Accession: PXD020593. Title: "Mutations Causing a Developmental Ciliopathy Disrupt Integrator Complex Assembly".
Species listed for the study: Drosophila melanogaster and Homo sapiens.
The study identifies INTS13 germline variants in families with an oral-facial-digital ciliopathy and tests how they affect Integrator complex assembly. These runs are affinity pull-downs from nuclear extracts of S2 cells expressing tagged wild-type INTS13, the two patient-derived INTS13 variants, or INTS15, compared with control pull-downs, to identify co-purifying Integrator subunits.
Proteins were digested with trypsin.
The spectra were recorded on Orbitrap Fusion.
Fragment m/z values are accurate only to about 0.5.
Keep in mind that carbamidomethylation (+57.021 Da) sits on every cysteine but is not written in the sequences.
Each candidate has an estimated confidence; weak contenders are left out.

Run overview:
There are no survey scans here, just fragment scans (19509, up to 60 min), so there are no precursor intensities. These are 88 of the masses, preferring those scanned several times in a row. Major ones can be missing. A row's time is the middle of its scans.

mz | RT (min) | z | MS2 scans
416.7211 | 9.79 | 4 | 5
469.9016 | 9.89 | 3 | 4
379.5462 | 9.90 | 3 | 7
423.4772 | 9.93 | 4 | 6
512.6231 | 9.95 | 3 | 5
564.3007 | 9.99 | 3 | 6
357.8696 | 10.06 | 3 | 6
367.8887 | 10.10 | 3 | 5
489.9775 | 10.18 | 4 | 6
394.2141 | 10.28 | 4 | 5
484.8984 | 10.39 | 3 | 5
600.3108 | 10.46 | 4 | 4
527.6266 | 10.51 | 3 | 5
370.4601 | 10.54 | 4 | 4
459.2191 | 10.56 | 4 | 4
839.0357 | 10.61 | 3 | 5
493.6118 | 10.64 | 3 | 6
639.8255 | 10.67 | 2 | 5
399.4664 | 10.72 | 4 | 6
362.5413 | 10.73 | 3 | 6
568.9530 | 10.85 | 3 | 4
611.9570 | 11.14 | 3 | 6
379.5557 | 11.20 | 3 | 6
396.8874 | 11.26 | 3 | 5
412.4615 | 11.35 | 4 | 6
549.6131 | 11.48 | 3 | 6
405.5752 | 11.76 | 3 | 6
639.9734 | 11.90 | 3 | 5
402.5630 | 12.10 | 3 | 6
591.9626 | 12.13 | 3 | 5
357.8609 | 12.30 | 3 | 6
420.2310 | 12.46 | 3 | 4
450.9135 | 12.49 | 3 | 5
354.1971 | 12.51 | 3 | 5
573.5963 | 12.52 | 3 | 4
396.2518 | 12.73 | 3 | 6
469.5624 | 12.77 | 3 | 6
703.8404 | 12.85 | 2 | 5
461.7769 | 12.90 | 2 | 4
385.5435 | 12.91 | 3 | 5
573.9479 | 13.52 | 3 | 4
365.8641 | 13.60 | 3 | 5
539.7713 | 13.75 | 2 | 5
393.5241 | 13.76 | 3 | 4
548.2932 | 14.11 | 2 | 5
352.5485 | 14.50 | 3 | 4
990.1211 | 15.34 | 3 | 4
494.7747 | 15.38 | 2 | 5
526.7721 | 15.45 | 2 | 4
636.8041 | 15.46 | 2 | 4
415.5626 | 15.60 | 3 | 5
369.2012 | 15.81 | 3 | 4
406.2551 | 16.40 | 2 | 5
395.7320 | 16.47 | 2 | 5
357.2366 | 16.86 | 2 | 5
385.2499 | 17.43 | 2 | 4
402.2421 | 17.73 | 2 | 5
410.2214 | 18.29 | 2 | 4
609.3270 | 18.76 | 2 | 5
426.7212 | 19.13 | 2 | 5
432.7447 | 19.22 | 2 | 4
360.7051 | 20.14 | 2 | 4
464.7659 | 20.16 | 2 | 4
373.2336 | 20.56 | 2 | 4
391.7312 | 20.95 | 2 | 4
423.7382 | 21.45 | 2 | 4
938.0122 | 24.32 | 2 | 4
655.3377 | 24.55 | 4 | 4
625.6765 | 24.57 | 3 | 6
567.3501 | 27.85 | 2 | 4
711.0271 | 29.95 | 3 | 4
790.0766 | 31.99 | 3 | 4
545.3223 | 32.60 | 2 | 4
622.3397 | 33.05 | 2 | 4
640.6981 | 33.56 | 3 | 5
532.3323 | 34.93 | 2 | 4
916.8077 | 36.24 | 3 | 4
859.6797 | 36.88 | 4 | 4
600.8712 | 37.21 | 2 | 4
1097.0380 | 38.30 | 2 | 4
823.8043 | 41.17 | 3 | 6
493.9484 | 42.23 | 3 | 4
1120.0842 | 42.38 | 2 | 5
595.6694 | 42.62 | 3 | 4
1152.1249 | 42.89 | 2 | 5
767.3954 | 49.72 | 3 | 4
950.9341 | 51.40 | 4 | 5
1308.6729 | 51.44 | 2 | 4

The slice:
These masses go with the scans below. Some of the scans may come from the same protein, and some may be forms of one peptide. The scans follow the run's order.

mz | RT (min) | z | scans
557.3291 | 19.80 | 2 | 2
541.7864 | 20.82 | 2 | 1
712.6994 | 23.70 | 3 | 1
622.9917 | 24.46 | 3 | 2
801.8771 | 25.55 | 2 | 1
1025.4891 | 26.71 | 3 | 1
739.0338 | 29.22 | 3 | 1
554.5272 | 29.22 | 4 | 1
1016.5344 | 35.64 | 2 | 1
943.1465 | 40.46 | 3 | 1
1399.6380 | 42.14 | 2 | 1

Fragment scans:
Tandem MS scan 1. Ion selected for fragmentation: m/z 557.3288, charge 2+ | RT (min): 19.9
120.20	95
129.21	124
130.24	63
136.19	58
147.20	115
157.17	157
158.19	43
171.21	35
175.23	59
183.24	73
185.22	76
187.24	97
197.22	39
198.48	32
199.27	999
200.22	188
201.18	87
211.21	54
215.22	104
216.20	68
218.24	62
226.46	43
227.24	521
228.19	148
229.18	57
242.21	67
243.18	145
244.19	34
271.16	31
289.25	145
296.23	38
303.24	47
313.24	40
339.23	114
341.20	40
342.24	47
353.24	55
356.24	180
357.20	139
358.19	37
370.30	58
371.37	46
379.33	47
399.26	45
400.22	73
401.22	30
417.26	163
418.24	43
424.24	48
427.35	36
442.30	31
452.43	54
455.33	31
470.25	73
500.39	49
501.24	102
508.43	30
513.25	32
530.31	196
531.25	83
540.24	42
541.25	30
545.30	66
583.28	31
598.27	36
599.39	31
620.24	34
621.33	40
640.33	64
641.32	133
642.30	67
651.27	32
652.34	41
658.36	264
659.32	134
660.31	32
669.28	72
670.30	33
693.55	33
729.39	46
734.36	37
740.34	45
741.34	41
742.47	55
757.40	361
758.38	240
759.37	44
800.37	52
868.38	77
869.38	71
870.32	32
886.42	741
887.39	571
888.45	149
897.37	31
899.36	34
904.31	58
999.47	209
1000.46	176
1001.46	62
Leading candidate: ILEVQLQ[+0.9840]AAK
ID confidence: about even
Next best: ILEVQ[+0.9840]LQAAK - about even
The fragments leave the site open.
Source protein: Regulatory protein zeste (apt-RB, D3DMD0, Drosophila melanogaster)
Assignments (best match):
129.21: y1-H2O+
147.20: y1+
199.27: a2+
218.24: y2+
227.24: b2+
271.16: y3-H2O+
289.25: y3+
356.24: b3+
400.22: y4-H2O+
427.35: a4+
455.33: b4+
501.24: y9++
583.28: b5+

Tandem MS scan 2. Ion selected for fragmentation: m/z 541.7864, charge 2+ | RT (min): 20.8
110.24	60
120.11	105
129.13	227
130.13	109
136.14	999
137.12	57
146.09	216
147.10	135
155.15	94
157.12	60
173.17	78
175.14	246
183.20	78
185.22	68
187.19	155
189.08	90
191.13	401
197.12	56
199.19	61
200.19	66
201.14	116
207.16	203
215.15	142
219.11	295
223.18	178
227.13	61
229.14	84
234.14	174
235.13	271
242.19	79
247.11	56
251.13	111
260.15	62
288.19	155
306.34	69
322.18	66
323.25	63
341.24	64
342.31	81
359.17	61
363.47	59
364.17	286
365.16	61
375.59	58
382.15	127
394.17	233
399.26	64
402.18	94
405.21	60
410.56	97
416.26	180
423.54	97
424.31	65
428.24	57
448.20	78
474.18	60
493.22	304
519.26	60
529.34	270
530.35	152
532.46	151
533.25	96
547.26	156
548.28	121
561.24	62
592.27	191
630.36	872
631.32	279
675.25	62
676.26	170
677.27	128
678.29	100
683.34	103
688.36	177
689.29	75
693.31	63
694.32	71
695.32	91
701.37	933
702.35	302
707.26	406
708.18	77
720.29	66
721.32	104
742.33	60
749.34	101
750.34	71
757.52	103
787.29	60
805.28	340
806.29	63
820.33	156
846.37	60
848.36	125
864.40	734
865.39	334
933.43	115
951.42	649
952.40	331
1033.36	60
Leading candidate: MSYATLQLR
ID confidence: almost certain
Next best: nothing close
Source protein: DNA-directed RNA polymerase subunit (Polr1H, Q9VD81, Drosophila melanogaster)
Assignments:
136.14: immonium Y
157.12: y1-H2O+
175.14: y1+
191.13: a2+
201.14: b2-H2O+
219.11: b2+
288.19: y2+
364.17: b3-H2O+
365.16: b3-H2O+ isotope
382.15: b3+
399.26: y3-NH3+
416.26: y3+
529.34: y4+
630.36: y5+
631.32: y5+ isotope
701.37: y6+
702.35: y6+ isotope
846.37: y7-H2O+
864.40: y7+
865.39: y7+ isotope
951.42: y8+
952.40: y8+ isotope

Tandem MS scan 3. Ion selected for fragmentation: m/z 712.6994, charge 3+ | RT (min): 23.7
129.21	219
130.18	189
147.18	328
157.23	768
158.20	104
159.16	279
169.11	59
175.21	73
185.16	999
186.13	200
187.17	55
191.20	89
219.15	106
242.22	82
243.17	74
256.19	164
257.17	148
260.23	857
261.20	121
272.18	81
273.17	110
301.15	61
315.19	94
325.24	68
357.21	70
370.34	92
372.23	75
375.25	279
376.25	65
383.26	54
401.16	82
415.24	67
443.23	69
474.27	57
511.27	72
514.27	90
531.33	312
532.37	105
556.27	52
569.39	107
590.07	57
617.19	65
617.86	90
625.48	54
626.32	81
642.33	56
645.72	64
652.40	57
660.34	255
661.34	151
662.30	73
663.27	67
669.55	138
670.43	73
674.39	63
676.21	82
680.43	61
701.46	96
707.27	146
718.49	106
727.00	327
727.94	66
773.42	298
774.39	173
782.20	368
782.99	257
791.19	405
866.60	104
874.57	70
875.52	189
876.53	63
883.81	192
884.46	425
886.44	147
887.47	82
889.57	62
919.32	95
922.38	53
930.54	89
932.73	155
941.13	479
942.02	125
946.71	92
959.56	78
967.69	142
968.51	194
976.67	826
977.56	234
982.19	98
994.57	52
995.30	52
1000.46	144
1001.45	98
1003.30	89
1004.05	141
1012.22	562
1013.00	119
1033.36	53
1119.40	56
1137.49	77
Leading candidate: IAANWQNSNHNLLEGVDIK
ID confidence: almost certain
Next best: nothing close
Source protein: Regulatory protein zeste (apt-RB, D3DMD0, Drosophila melanogaster)
Assignments:
147.18: y1+
157.23: a2+
159.16: immonium W
185.16: b2+
242.22: y2-H2O+
256.19: b3+
260.23: y2+
357.21: y3-H2O+
370.34: b4+
375.25: y3+
376.25: y3+ isotope
474.27: y4+
514.27: y5-NH3+
531.33: y5+
532.37: y5+ isotope
556.27: b5+
642.33: y6-H2O+
660.34: y6+
727.00: y13++
773.42: y7+
774.39: y7+ isotope
791.19: y14++
886.44: y8+
887.47: y8+ isotope
941.13: y16++
967.69: y17-H2O++
976.67: y17++
1000.46: y9+
1001.45: y9+ isotope
1012.22: y18++

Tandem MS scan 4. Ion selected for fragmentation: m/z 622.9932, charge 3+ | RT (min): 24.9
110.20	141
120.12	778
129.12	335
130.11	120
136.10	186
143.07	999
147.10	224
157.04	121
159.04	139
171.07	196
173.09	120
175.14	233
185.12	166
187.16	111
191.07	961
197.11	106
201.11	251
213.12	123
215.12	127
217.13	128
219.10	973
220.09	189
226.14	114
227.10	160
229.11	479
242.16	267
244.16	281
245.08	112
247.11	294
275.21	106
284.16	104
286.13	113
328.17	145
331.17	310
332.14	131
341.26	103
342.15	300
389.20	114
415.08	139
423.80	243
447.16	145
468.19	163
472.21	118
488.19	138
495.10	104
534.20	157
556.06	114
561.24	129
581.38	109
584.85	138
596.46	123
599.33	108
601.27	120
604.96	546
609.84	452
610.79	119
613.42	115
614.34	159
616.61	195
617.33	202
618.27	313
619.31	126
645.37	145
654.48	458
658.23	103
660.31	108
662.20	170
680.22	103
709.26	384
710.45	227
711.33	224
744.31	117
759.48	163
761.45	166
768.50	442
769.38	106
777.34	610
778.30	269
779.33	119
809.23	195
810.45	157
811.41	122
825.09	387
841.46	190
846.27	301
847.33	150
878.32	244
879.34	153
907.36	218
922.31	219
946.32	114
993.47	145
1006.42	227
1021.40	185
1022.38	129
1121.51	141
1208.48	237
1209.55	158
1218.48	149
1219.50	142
Leading candidate: SMIDLVSDQTPVIHSPK
ID confidence: almost certain
Next best: nothing close
Source protein: Activated Cdc42 kinase-like (Ack-like, Q9I7F7, Drosophila melanogaster)
Assignments:
129.12: y1-H2O+
147.10: y1+
191.07: a2+
219.10: b2+
226.14: y2-H2O+
227.10: y2-NH3+
244.16: y2+
331.17: y3+
447.16: b4+
468.19: y4+
561.24: y10++
581.38: y5+
604.96: y11++
654.48: y12++
680.22: y6+
768.50: y14++
777.34: y7+
778.30: y7+ isotope
825.09: y15++
878.32: y8+
879.34: y8+ isotope
1006.42: y9+
1121.51: y10+
1208.48: y11+
1209.55: y11+ isotope

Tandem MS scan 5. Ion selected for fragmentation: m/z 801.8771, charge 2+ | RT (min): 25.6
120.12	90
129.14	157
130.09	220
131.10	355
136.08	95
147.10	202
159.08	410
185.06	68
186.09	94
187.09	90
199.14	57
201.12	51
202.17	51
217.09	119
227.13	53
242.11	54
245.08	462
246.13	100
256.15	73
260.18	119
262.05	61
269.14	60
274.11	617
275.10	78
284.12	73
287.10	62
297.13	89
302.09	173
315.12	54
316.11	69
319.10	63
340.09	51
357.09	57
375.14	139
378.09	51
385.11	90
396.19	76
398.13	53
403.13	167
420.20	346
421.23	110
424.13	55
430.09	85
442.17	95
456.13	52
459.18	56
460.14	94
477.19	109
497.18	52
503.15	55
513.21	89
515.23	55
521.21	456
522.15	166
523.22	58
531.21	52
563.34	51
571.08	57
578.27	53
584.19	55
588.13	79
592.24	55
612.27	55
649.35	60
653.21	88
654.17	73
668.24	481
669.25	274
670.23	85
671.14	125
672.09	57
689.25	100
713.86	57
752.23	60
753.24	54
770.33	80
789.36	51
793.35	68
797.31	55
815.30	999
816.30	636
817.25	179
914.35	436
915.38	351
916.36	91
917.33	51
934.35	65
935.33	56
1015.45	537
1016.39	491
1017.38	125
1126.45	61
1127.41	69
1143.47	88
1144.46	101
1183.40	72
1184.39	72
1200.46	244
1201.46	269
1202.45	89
Leading candidate: SADEGQTVFFTCLK
ID confidence: almost certain
Next best: nothing close
Source protein: DNA-directed RNA polymerase subunit (Polr1H, Q9VD81, Drosophila melanogaster)
Assignments:
120.12: immonium F
129.14: y1-H2O+
130.09: y1-NH3+
131.10: a2+
147.10: y1+
159.08: b2+
242.11: y2-H2O+
256.15: b3-H2O+
260.18: y2+
274.11: b3+
375.14: a4+
385.11: b4-H2O+
403.13: b4+
420.20: y3+
421.23: y3+ isotope
442.17: b5-H2O+
460.14: b5+
503.15: y4-H2O+
521.21: y4+
522.15: y4+ isotope
571.08: b6-NH3+
588.13: b6+
668.24: y5+
669.25: y5+ isotope
671.14: b7-H2O+
672.09: b7-H2O+ isotope
689.25: b7+
770.33: b8-H2O+
797.31: y6-H2O+
815.30: y6+
816.30: y6+ isotope
914.35: y7+
935.33: b9+
1015.45: y8+
1126.45: y9-NH3+
1143.47: y9+
1183.40: b11+
1200.46: y10+

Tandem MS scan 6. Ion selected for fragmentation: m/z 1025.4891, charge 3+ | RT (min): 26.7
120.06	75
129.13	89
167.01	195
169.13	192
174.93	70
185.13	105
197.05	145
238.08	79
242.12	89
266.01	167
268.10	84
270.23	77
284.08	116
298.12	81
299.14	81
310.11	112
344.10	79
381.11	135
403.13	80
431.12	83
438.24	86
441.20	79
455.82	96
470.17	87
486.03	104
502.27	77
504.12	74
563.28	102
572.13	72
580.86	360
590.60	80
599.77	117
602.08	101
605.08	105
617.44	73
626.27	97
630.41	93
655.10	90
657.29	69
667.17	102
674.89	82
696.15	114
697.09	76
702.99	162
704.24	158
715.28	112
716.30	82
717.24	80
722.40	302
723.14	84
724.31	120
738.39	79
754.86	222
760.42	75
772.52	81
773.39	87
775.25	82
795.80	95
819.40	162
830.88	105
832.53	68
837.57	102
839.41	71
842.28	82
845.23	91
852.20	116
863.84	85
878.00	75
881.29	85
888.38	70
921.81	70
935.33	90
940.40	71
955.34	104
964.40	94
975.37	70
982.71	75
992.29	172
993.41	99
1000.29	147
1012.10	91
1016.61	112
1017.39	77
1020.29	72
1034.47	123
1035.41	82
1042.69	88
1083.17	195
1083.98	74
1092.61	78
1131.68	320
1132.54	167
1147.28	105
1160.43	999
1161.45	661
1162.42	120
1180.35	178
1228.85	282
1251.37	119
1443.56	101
Leading candidate: TSSGSMLGSEDQAPVLAPSVPASSDSQALER
ID confidence: highly likely
Next best: nothing close
Source protein: Regulatory protein zeste (apt-RB, D3DMD0, Drosophila melanogaster)
Assignments:
174.93: y1+
470.17: y4-H2O+
580.86: y11++
630.41: y12++
715.28: b15-H2O++
722.40: y14++
724.31: b15++
863.84: y17++
888.38: y8-NH3+
975.37: y9-NH3+
992.29: y9+
993.41: y9+ isotope
1012.10: y20++
1160.43: y11+
1161.45: y11+ isotope
1180.35: b12+
1251.37: b13+
1443.56: y14+

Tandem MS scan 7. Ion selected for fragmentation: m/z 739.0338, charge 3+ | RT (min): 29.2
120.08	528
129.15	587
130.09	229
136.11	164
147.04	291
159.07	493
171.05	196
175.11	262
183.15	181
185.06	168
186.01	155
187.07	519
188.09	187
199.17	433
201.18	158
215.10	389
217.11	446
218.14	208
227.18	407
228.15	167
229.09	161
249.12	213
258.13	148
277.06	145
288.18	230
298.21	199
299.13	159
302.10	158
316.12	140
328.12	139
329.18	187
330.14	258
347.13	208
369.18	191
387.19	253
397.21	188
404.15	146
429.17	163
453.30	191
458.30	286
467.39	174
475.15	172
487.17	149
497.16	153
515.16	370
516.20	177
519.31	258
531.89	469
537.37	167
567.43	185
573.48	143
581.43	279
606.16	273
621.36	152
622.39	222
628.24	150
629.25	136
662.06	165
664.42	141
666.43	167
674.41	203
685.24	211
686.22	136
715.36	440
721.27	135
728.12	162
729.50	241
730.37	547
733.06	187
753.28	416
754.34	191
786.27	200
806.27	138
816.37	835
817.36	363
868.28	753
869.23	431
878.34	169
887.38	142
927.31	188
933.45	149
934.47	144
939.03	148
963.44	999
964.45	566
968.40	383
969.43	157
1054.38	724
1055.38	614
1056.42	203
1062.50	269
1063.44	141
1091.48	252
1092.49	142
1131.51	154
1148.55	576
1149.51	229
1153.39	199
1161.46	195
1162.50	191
Leading candidate: KKPSPFTFEVWDFMQEAK
ID confidence: almost certain
Next best: nothing close
Source protein: Regulatory protein zeste (apt-RB, D3DMD0, Drosophila melanogaster)
Assignments:
120.08: immonium F
129.15: b2++ or y1-H2O+
147.04: y1+
159.07: immonium W
330.14: y3-NH3+
347.13: y3+
467.39: b8++
475.15: y4+
531.89: b9++
581.43: b10++
606.16: y5+
674.41: b11++
685.24: b6+
715.36: y11++
733.06: p-H2O+++
753.28: y6+
754.34: y6+ isotope
786.27: b7+
868.28: y7+
869.23: y7+ isotope
933.45: b8+
1054.38: y8+
1055.38: y8+ isotope
1062.50: b9+
1063.44: b9+ isotope
1153.39: y9+
1161.46: b10+

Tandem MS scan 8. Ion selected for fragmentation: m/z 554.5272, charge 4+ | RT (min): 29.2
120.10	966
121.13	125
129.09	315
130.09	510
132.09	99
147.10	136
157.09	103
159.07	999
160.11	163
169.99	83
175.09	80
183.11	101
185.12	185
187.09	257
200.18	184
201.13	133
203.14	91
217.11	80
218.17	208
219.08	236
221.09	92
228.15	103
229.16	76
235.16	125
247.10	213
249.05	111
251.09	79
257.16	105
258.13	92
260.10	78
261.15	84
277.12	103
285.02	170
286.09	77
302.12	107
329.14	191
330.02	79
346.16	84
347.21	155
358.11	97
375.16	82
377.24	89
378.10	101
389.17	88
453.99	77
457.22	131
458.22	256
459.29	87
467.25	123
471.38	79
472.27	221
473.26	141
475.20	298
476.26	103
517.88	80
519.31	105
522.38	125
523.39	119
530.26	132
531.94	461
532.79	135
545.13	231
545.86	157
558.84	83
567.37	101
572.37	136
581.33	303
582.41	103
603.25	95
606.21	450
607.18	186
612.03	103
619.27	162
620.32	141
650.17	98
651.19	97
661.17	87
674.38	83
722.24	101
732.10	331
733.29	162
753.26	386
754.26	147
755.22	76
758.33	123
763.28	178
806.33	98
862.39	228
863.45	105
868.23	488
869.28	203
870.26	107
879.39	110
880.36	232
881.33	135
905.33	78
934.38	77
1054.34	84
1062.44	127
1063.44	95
The same neutral mass as scan 7, at another charge and at about the same time. Shared peaks include that scan's b11++, y1+, y3+, y4+, y5+, y6+, y7+ and y8+.
Leading candidate: KKPSPFTFEVWDFMQEAK
ID confidence: almost certain
Next best: nothing close
Source protein: Regulatory protein zeste (apt-RB, D3DMD0, Drosophila melanogaster)
Assignments:
120.10: immonium F
129.09: b2++ or y1-H2O+
147.10: y1+
159.07: immonium W
218.17: y2+
221.09: b4++
257.16: b2+
329.14: y3-H2O+
347.21: y3+
457.22: y4-H2O+
467.25: b8++
475.20: y4+
476.26: y4+ isotope
531.94: b9++
581.33: b10++
606.21: y5+
607.18: y5+ isotope
674.38: b11++
732.10: b12++
753.26: y6+
754.26: y6+ isotope
868.23: y7+
869.28: y7+ isotope
1054.34: y8+
1062.44: b9+
1063.44: b9+ isotope

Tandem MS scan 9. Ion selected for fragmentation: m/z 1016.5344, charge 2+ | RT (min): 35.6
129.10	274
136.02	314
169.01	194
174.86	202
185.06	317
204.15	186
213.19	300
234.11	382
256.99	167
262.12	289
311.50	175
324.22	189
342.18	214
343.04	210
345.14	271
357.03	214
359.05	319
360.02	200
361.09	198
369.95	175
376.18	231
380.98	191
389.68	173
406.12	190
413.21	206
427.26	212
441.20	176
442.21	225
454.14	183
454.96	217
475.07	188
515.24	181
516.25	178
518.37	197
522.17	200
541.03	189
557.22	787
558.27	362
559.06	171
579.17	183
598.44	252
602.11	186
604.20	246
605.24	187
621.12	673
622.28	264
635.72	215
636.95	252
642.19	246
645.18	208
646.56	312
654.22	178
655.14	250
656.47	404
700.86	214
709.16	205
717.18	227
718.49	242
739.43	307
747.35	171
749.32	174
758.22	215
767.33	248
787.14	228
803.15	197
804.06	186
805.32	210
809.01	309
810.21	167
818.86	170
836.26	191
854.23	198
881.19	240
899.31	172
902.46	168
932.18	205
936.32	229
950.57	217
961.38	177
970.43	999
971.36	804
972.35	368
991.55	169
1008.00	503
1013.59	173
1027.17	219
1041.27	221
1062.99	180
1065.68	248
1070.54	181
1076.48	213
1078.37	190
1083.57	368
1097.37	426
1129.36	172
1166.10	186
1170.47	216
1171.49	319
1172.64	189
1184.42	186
Leading candidate: NFTEELQSIPDIQSLIGK
ID confidence: highly likely
Next best: nothing close
Source protein: Activated Cdc42 kinase-like (Ack-like, Q9I7F7, Drosophila melanogaster)
Assignments:
129.10: y1-H2O+
204.15: y2+
234.11: a2+
262.12: b2+
345.14: b3-H2O+
413.21: y4-NH3+
475.07: b4-NH3+
604.20: b5-NH3+
621.12: b5+
622.28: b5+ isotope
645.18: y6+
717.18: b6-NH3+
758.22: y7+
932.18: b8-NH3+
970.43: y9+
1083.57: y10+
1170.47: y11+

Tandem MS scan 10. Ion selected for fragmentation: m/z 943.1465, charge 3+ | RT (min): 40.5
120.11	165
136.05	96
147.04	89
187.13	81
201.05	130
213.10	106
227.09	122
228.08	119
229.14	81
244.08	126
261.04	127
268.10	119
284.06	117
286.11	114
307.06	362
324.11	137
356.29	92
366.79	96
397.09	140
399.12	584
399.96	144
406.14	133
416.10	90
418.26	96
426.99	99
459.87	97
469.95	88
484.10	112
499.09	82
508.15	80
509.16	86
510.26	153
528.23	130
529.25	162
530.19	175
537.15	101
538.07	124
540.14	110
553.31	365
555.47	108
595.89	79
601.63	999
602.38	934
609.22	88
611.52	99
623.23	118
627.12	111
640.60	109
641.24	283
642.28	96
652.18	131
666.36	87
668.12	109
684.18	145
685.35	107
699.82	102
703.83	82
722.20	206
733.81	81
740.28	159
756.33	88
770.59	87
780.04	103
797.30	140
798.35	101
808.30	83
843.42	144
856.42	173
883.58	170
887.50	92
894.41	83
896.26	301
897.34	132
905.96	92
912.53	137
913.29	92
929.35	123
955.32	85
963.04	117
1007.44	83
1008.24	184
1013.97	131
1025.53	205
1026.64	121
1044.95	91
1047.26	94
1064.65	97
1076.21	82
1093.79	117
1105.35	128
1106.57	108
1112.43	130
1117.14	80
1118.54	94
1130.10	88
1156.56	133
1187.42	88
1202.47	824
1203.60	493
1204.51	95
Leading candidate: ATILEIVGDLPDADMAPPENVLFVCK
ID confidence: almost certain
Next best: nothing close
Source protein: Peptidyl-prolyl cis-trans isomerase (Ppil4, Q9XYZ6, Drosophila melanogaster)
Assignments:
147.04: y1+
286.11: b3+
307.06: y2+
399.12: b4+
399.96: b4+ isotope
406.14: y3+
528.23: b5+
553.31: y9++ or y4+
601.63: y10++
623.23: b6-H2O+
641.24: b6+
642.28: b6+ isotope
666.36: y5+
740.28: b7+
797.30: b8+
1025.53: b10+
1026.64: b10+ isotope
1105.35: y9+
1202.47: y10+
1203.60: y10+ isotope

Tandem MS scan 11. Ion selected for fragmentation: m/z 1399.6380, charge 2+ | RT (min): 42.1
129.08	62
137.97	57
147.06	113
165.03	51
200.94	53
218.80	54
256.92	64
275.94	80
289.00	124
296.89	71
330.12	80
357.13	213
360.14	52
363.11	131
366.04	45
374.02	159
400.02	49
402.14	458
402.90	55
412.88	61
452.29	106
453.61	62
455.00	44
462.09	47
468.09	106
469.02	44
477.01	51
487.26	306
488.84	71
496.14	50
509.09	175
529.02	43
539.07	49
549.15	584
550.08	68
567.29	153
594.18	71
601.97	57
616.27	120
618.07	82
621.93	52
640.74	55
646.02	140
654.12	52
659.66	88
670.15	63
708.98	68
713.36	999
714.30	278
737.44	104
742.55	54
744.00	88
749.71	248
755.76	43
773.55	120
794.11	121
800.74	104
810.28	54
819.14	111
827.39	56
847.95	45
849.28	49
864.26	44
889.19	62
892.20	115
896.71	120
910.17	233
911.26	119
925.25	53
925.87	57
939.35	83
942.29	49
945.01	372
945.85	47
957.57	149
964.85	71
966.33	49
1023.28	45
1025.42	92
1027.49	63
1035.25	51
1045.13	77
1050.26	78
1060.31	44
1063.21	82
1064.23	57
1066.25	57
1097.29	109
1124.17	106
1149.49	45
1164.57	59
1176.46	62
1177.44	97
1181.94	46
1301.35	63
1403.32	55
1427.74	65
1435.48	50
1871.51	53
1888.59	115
Leading candidate: [+42.0106]-MDIFSNCPGFCPSCGSILPELQVK
ID confidence: almost certain
Next best: nothing close
Source protein: DNA-directed RNA polymerase subunit (Polr1H, Q9VD81, Drosophila melanogaster)
Assignments:
129.08: y1-H2O+
147.06: y1+
289.00: b2+
357.13: y3-NH3+
374.02: a3+ or y3+
402.14: b3+
487.26: y4+
549.15: b4+
550.08: b4+ isotope
616.27: y5+
618.07: b5-H2O+
713.36: y6+
892.20: b7-H2O+
896.71: y16++
910.17: b7+
911.26: b7+ isotope
939.35: y8+
945.01: y17++
1025.42: y18++
1427.74: y13+

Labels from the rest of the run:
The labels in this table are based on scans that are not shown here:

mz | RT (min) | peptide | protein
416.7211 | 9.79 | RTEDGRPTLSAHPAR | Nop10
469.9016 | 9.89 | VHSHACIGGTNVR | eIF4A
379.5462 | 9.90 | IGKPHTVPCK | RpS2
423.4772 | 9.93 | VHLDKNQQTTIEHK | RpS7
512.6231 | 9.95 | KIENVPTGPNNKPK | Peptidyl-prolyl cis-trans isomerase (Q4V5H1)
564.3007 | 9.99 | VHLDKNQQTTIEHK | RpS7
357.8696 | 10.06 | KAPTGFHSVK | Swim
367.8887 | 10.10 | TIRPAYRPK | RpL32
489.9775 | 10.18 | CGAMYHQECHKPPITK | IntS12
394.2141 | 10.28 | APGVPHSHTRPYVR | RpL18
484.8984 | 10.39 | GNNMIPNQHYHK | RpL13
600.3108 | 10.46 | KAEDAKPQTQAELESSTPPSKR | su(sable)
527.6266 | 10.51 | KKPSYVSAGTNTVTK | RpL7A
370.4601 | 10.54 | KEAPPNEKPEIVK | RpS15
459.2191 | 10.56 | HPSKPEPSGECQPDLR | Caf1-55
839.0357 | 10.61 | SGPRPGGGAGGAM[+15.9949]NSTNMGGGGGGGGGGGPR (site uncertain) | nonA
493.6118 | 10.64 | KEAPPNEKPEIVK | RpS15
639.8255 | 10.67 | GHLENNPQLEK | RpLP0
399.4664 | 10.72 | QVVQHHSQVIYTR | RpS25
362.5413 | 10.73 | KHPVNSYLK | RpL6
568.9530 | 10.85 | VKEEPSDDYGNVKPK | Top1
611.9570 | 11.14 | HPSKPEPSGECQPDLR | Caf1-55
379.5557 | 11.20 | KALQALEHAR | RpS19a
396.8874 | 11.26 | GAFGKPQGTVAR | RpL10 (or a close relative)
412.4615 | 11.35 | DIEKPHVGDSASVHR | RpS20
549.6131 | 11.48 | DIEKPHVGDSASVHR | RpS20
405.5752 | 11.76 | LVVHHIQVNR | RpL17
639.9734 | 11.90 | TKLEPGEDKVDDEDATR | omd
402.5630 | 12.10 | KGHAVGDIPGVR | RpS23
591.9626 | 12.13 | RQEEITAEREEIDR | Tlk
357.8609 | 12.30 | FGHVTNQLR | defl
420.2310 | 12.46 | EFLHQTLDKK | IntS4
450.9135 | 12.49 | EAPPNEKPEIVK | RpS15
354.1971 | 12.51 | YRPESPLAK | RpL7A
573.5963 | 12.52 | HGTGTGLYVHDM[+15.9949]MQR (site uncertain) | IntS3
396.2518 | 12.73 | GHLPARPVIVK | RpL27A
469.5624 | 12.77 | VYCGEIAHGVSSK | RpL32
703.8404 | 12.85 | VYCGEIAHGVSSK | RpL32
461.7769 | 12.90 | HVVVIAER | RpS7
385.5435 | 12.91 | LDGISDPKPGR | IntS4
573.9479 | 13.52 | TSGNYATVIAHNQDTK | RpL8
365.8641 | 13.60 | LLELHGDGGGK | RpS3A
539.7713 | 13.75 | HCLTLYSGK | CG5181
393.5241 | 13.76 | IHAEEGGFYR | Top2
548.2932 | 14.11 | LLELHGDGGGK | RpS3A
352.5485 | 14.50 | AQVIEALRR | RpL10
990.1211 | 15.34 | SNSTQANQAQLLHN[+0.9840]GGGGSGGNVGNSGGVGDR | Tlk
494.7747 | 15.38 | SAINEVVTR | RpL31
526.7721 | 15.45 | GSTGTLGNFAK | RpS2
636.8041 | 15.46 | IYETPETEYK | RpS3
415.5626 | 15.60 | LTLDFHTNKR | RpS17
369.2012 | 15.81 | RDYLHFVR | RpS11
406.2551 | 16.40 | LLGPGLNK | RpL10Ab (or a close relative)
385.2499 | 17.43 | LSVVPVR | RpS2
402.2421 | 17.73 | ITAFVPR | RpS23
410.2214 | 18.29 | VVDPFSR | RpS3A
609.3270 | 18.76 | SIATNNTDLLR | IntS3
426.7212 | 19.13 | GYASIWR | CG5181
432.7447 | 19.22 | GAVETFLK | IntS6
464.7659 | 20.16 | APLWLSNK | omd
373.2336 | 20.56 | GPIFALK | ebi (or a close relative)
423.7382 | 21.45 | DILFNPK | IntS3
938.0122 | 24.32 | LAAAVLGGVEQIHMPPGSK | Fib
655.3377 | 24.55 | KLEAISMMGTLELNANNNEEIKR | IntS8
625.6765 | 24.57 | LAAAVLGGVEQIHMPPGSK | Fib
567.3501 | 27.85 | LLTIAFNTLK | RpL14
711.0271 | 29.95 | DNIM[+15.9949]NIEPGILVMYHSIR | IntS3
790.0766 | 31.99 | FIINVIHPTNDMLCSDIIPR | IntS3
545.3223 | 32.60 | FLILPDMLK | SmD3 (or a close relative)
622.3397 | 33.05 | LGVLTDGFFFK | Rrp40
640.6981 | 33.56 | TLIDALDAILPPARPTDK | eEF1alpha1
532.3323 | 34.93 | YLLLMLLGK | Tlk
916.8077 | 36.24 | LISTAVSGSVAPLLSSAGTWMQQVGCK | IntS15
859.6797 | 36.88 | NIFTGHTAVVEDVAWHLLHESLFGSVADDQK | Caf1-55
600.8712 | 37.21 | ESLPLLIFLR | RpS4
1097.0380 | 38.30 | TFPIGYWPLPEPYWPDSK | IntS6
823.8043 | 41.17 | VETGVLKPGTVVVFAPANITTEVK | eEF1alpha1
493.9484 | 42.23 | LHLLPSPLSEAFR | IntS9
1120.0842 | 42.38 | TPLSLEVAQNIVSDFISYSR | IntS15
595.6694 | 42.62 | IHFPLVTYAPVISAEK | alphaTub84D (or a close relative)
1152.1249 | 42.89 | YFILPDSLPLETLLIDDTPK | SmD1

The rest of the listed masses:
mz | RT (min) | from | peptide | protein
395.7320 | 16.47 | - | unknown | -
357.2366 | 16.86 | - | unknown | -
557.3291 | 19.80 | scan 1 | ILEVQLQ[+0.9840]AAK (site uncertain) | apt-RB
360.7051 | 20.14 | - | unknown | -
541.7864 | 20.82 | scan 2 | MSYATLQLR | Polr1H
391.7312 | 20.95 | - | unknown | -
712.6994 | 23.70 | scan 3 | IAANWQNSNHNLLEGVDIK | apt-RB
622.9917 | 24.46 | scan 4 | SMIDLVSDQTPVIHSPK | Ack-like
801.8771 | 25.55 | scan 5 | SADEGQTVFFTCLK | Polr1H
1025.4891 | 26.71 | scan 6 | TSSGSMLGSEDQAPVLAPSVPASSDSQALER | apt-RB
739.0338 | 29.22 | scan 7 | KKPSPFTFEVWDFMQEAK | apt-RB
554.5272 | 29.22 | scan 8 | KKPSPFTFEVWDFMQEAK | apt-RB
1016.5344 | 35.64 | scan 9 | NFTEELQSIPDIQSLIGK | Ack-like
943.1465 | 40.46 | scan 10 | ATILEIVGDLPDADMAPPENVLFVCK | Ppil4
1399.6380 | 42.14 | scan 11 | [+42.0106]-MDIFSNCPGFCPSCGSILPELQVK | Polr1H
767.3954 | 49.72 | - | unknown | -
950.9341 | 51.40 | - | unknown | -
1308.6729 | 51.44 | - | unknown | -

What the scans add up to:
- Scans 1, 3, 6, 7 and 8: 4 peptides of Regulatory protein zeste (apt-RB, D3DMD0, Drosophila melanogaster). These scans cover residues 57-75, 188-205, 409-439 and 486-495 of its 523 residues.
- Scans 2, 5 and 11: 3 peptides of DNA-directed RNA polymerase subunit (Polr1H, Q9VD81, Drosophila melanogaster). These scans cover residues 1-24 and 89-111 of its 120 residues.
- Scans 4 and 9: 2 peptides of Activated Cdc42 kinase-like (Ack-like, Q9I7F7, Drosophila melanogaster). These scans cover residues 764-780 and 824-841 of its 1337 residues.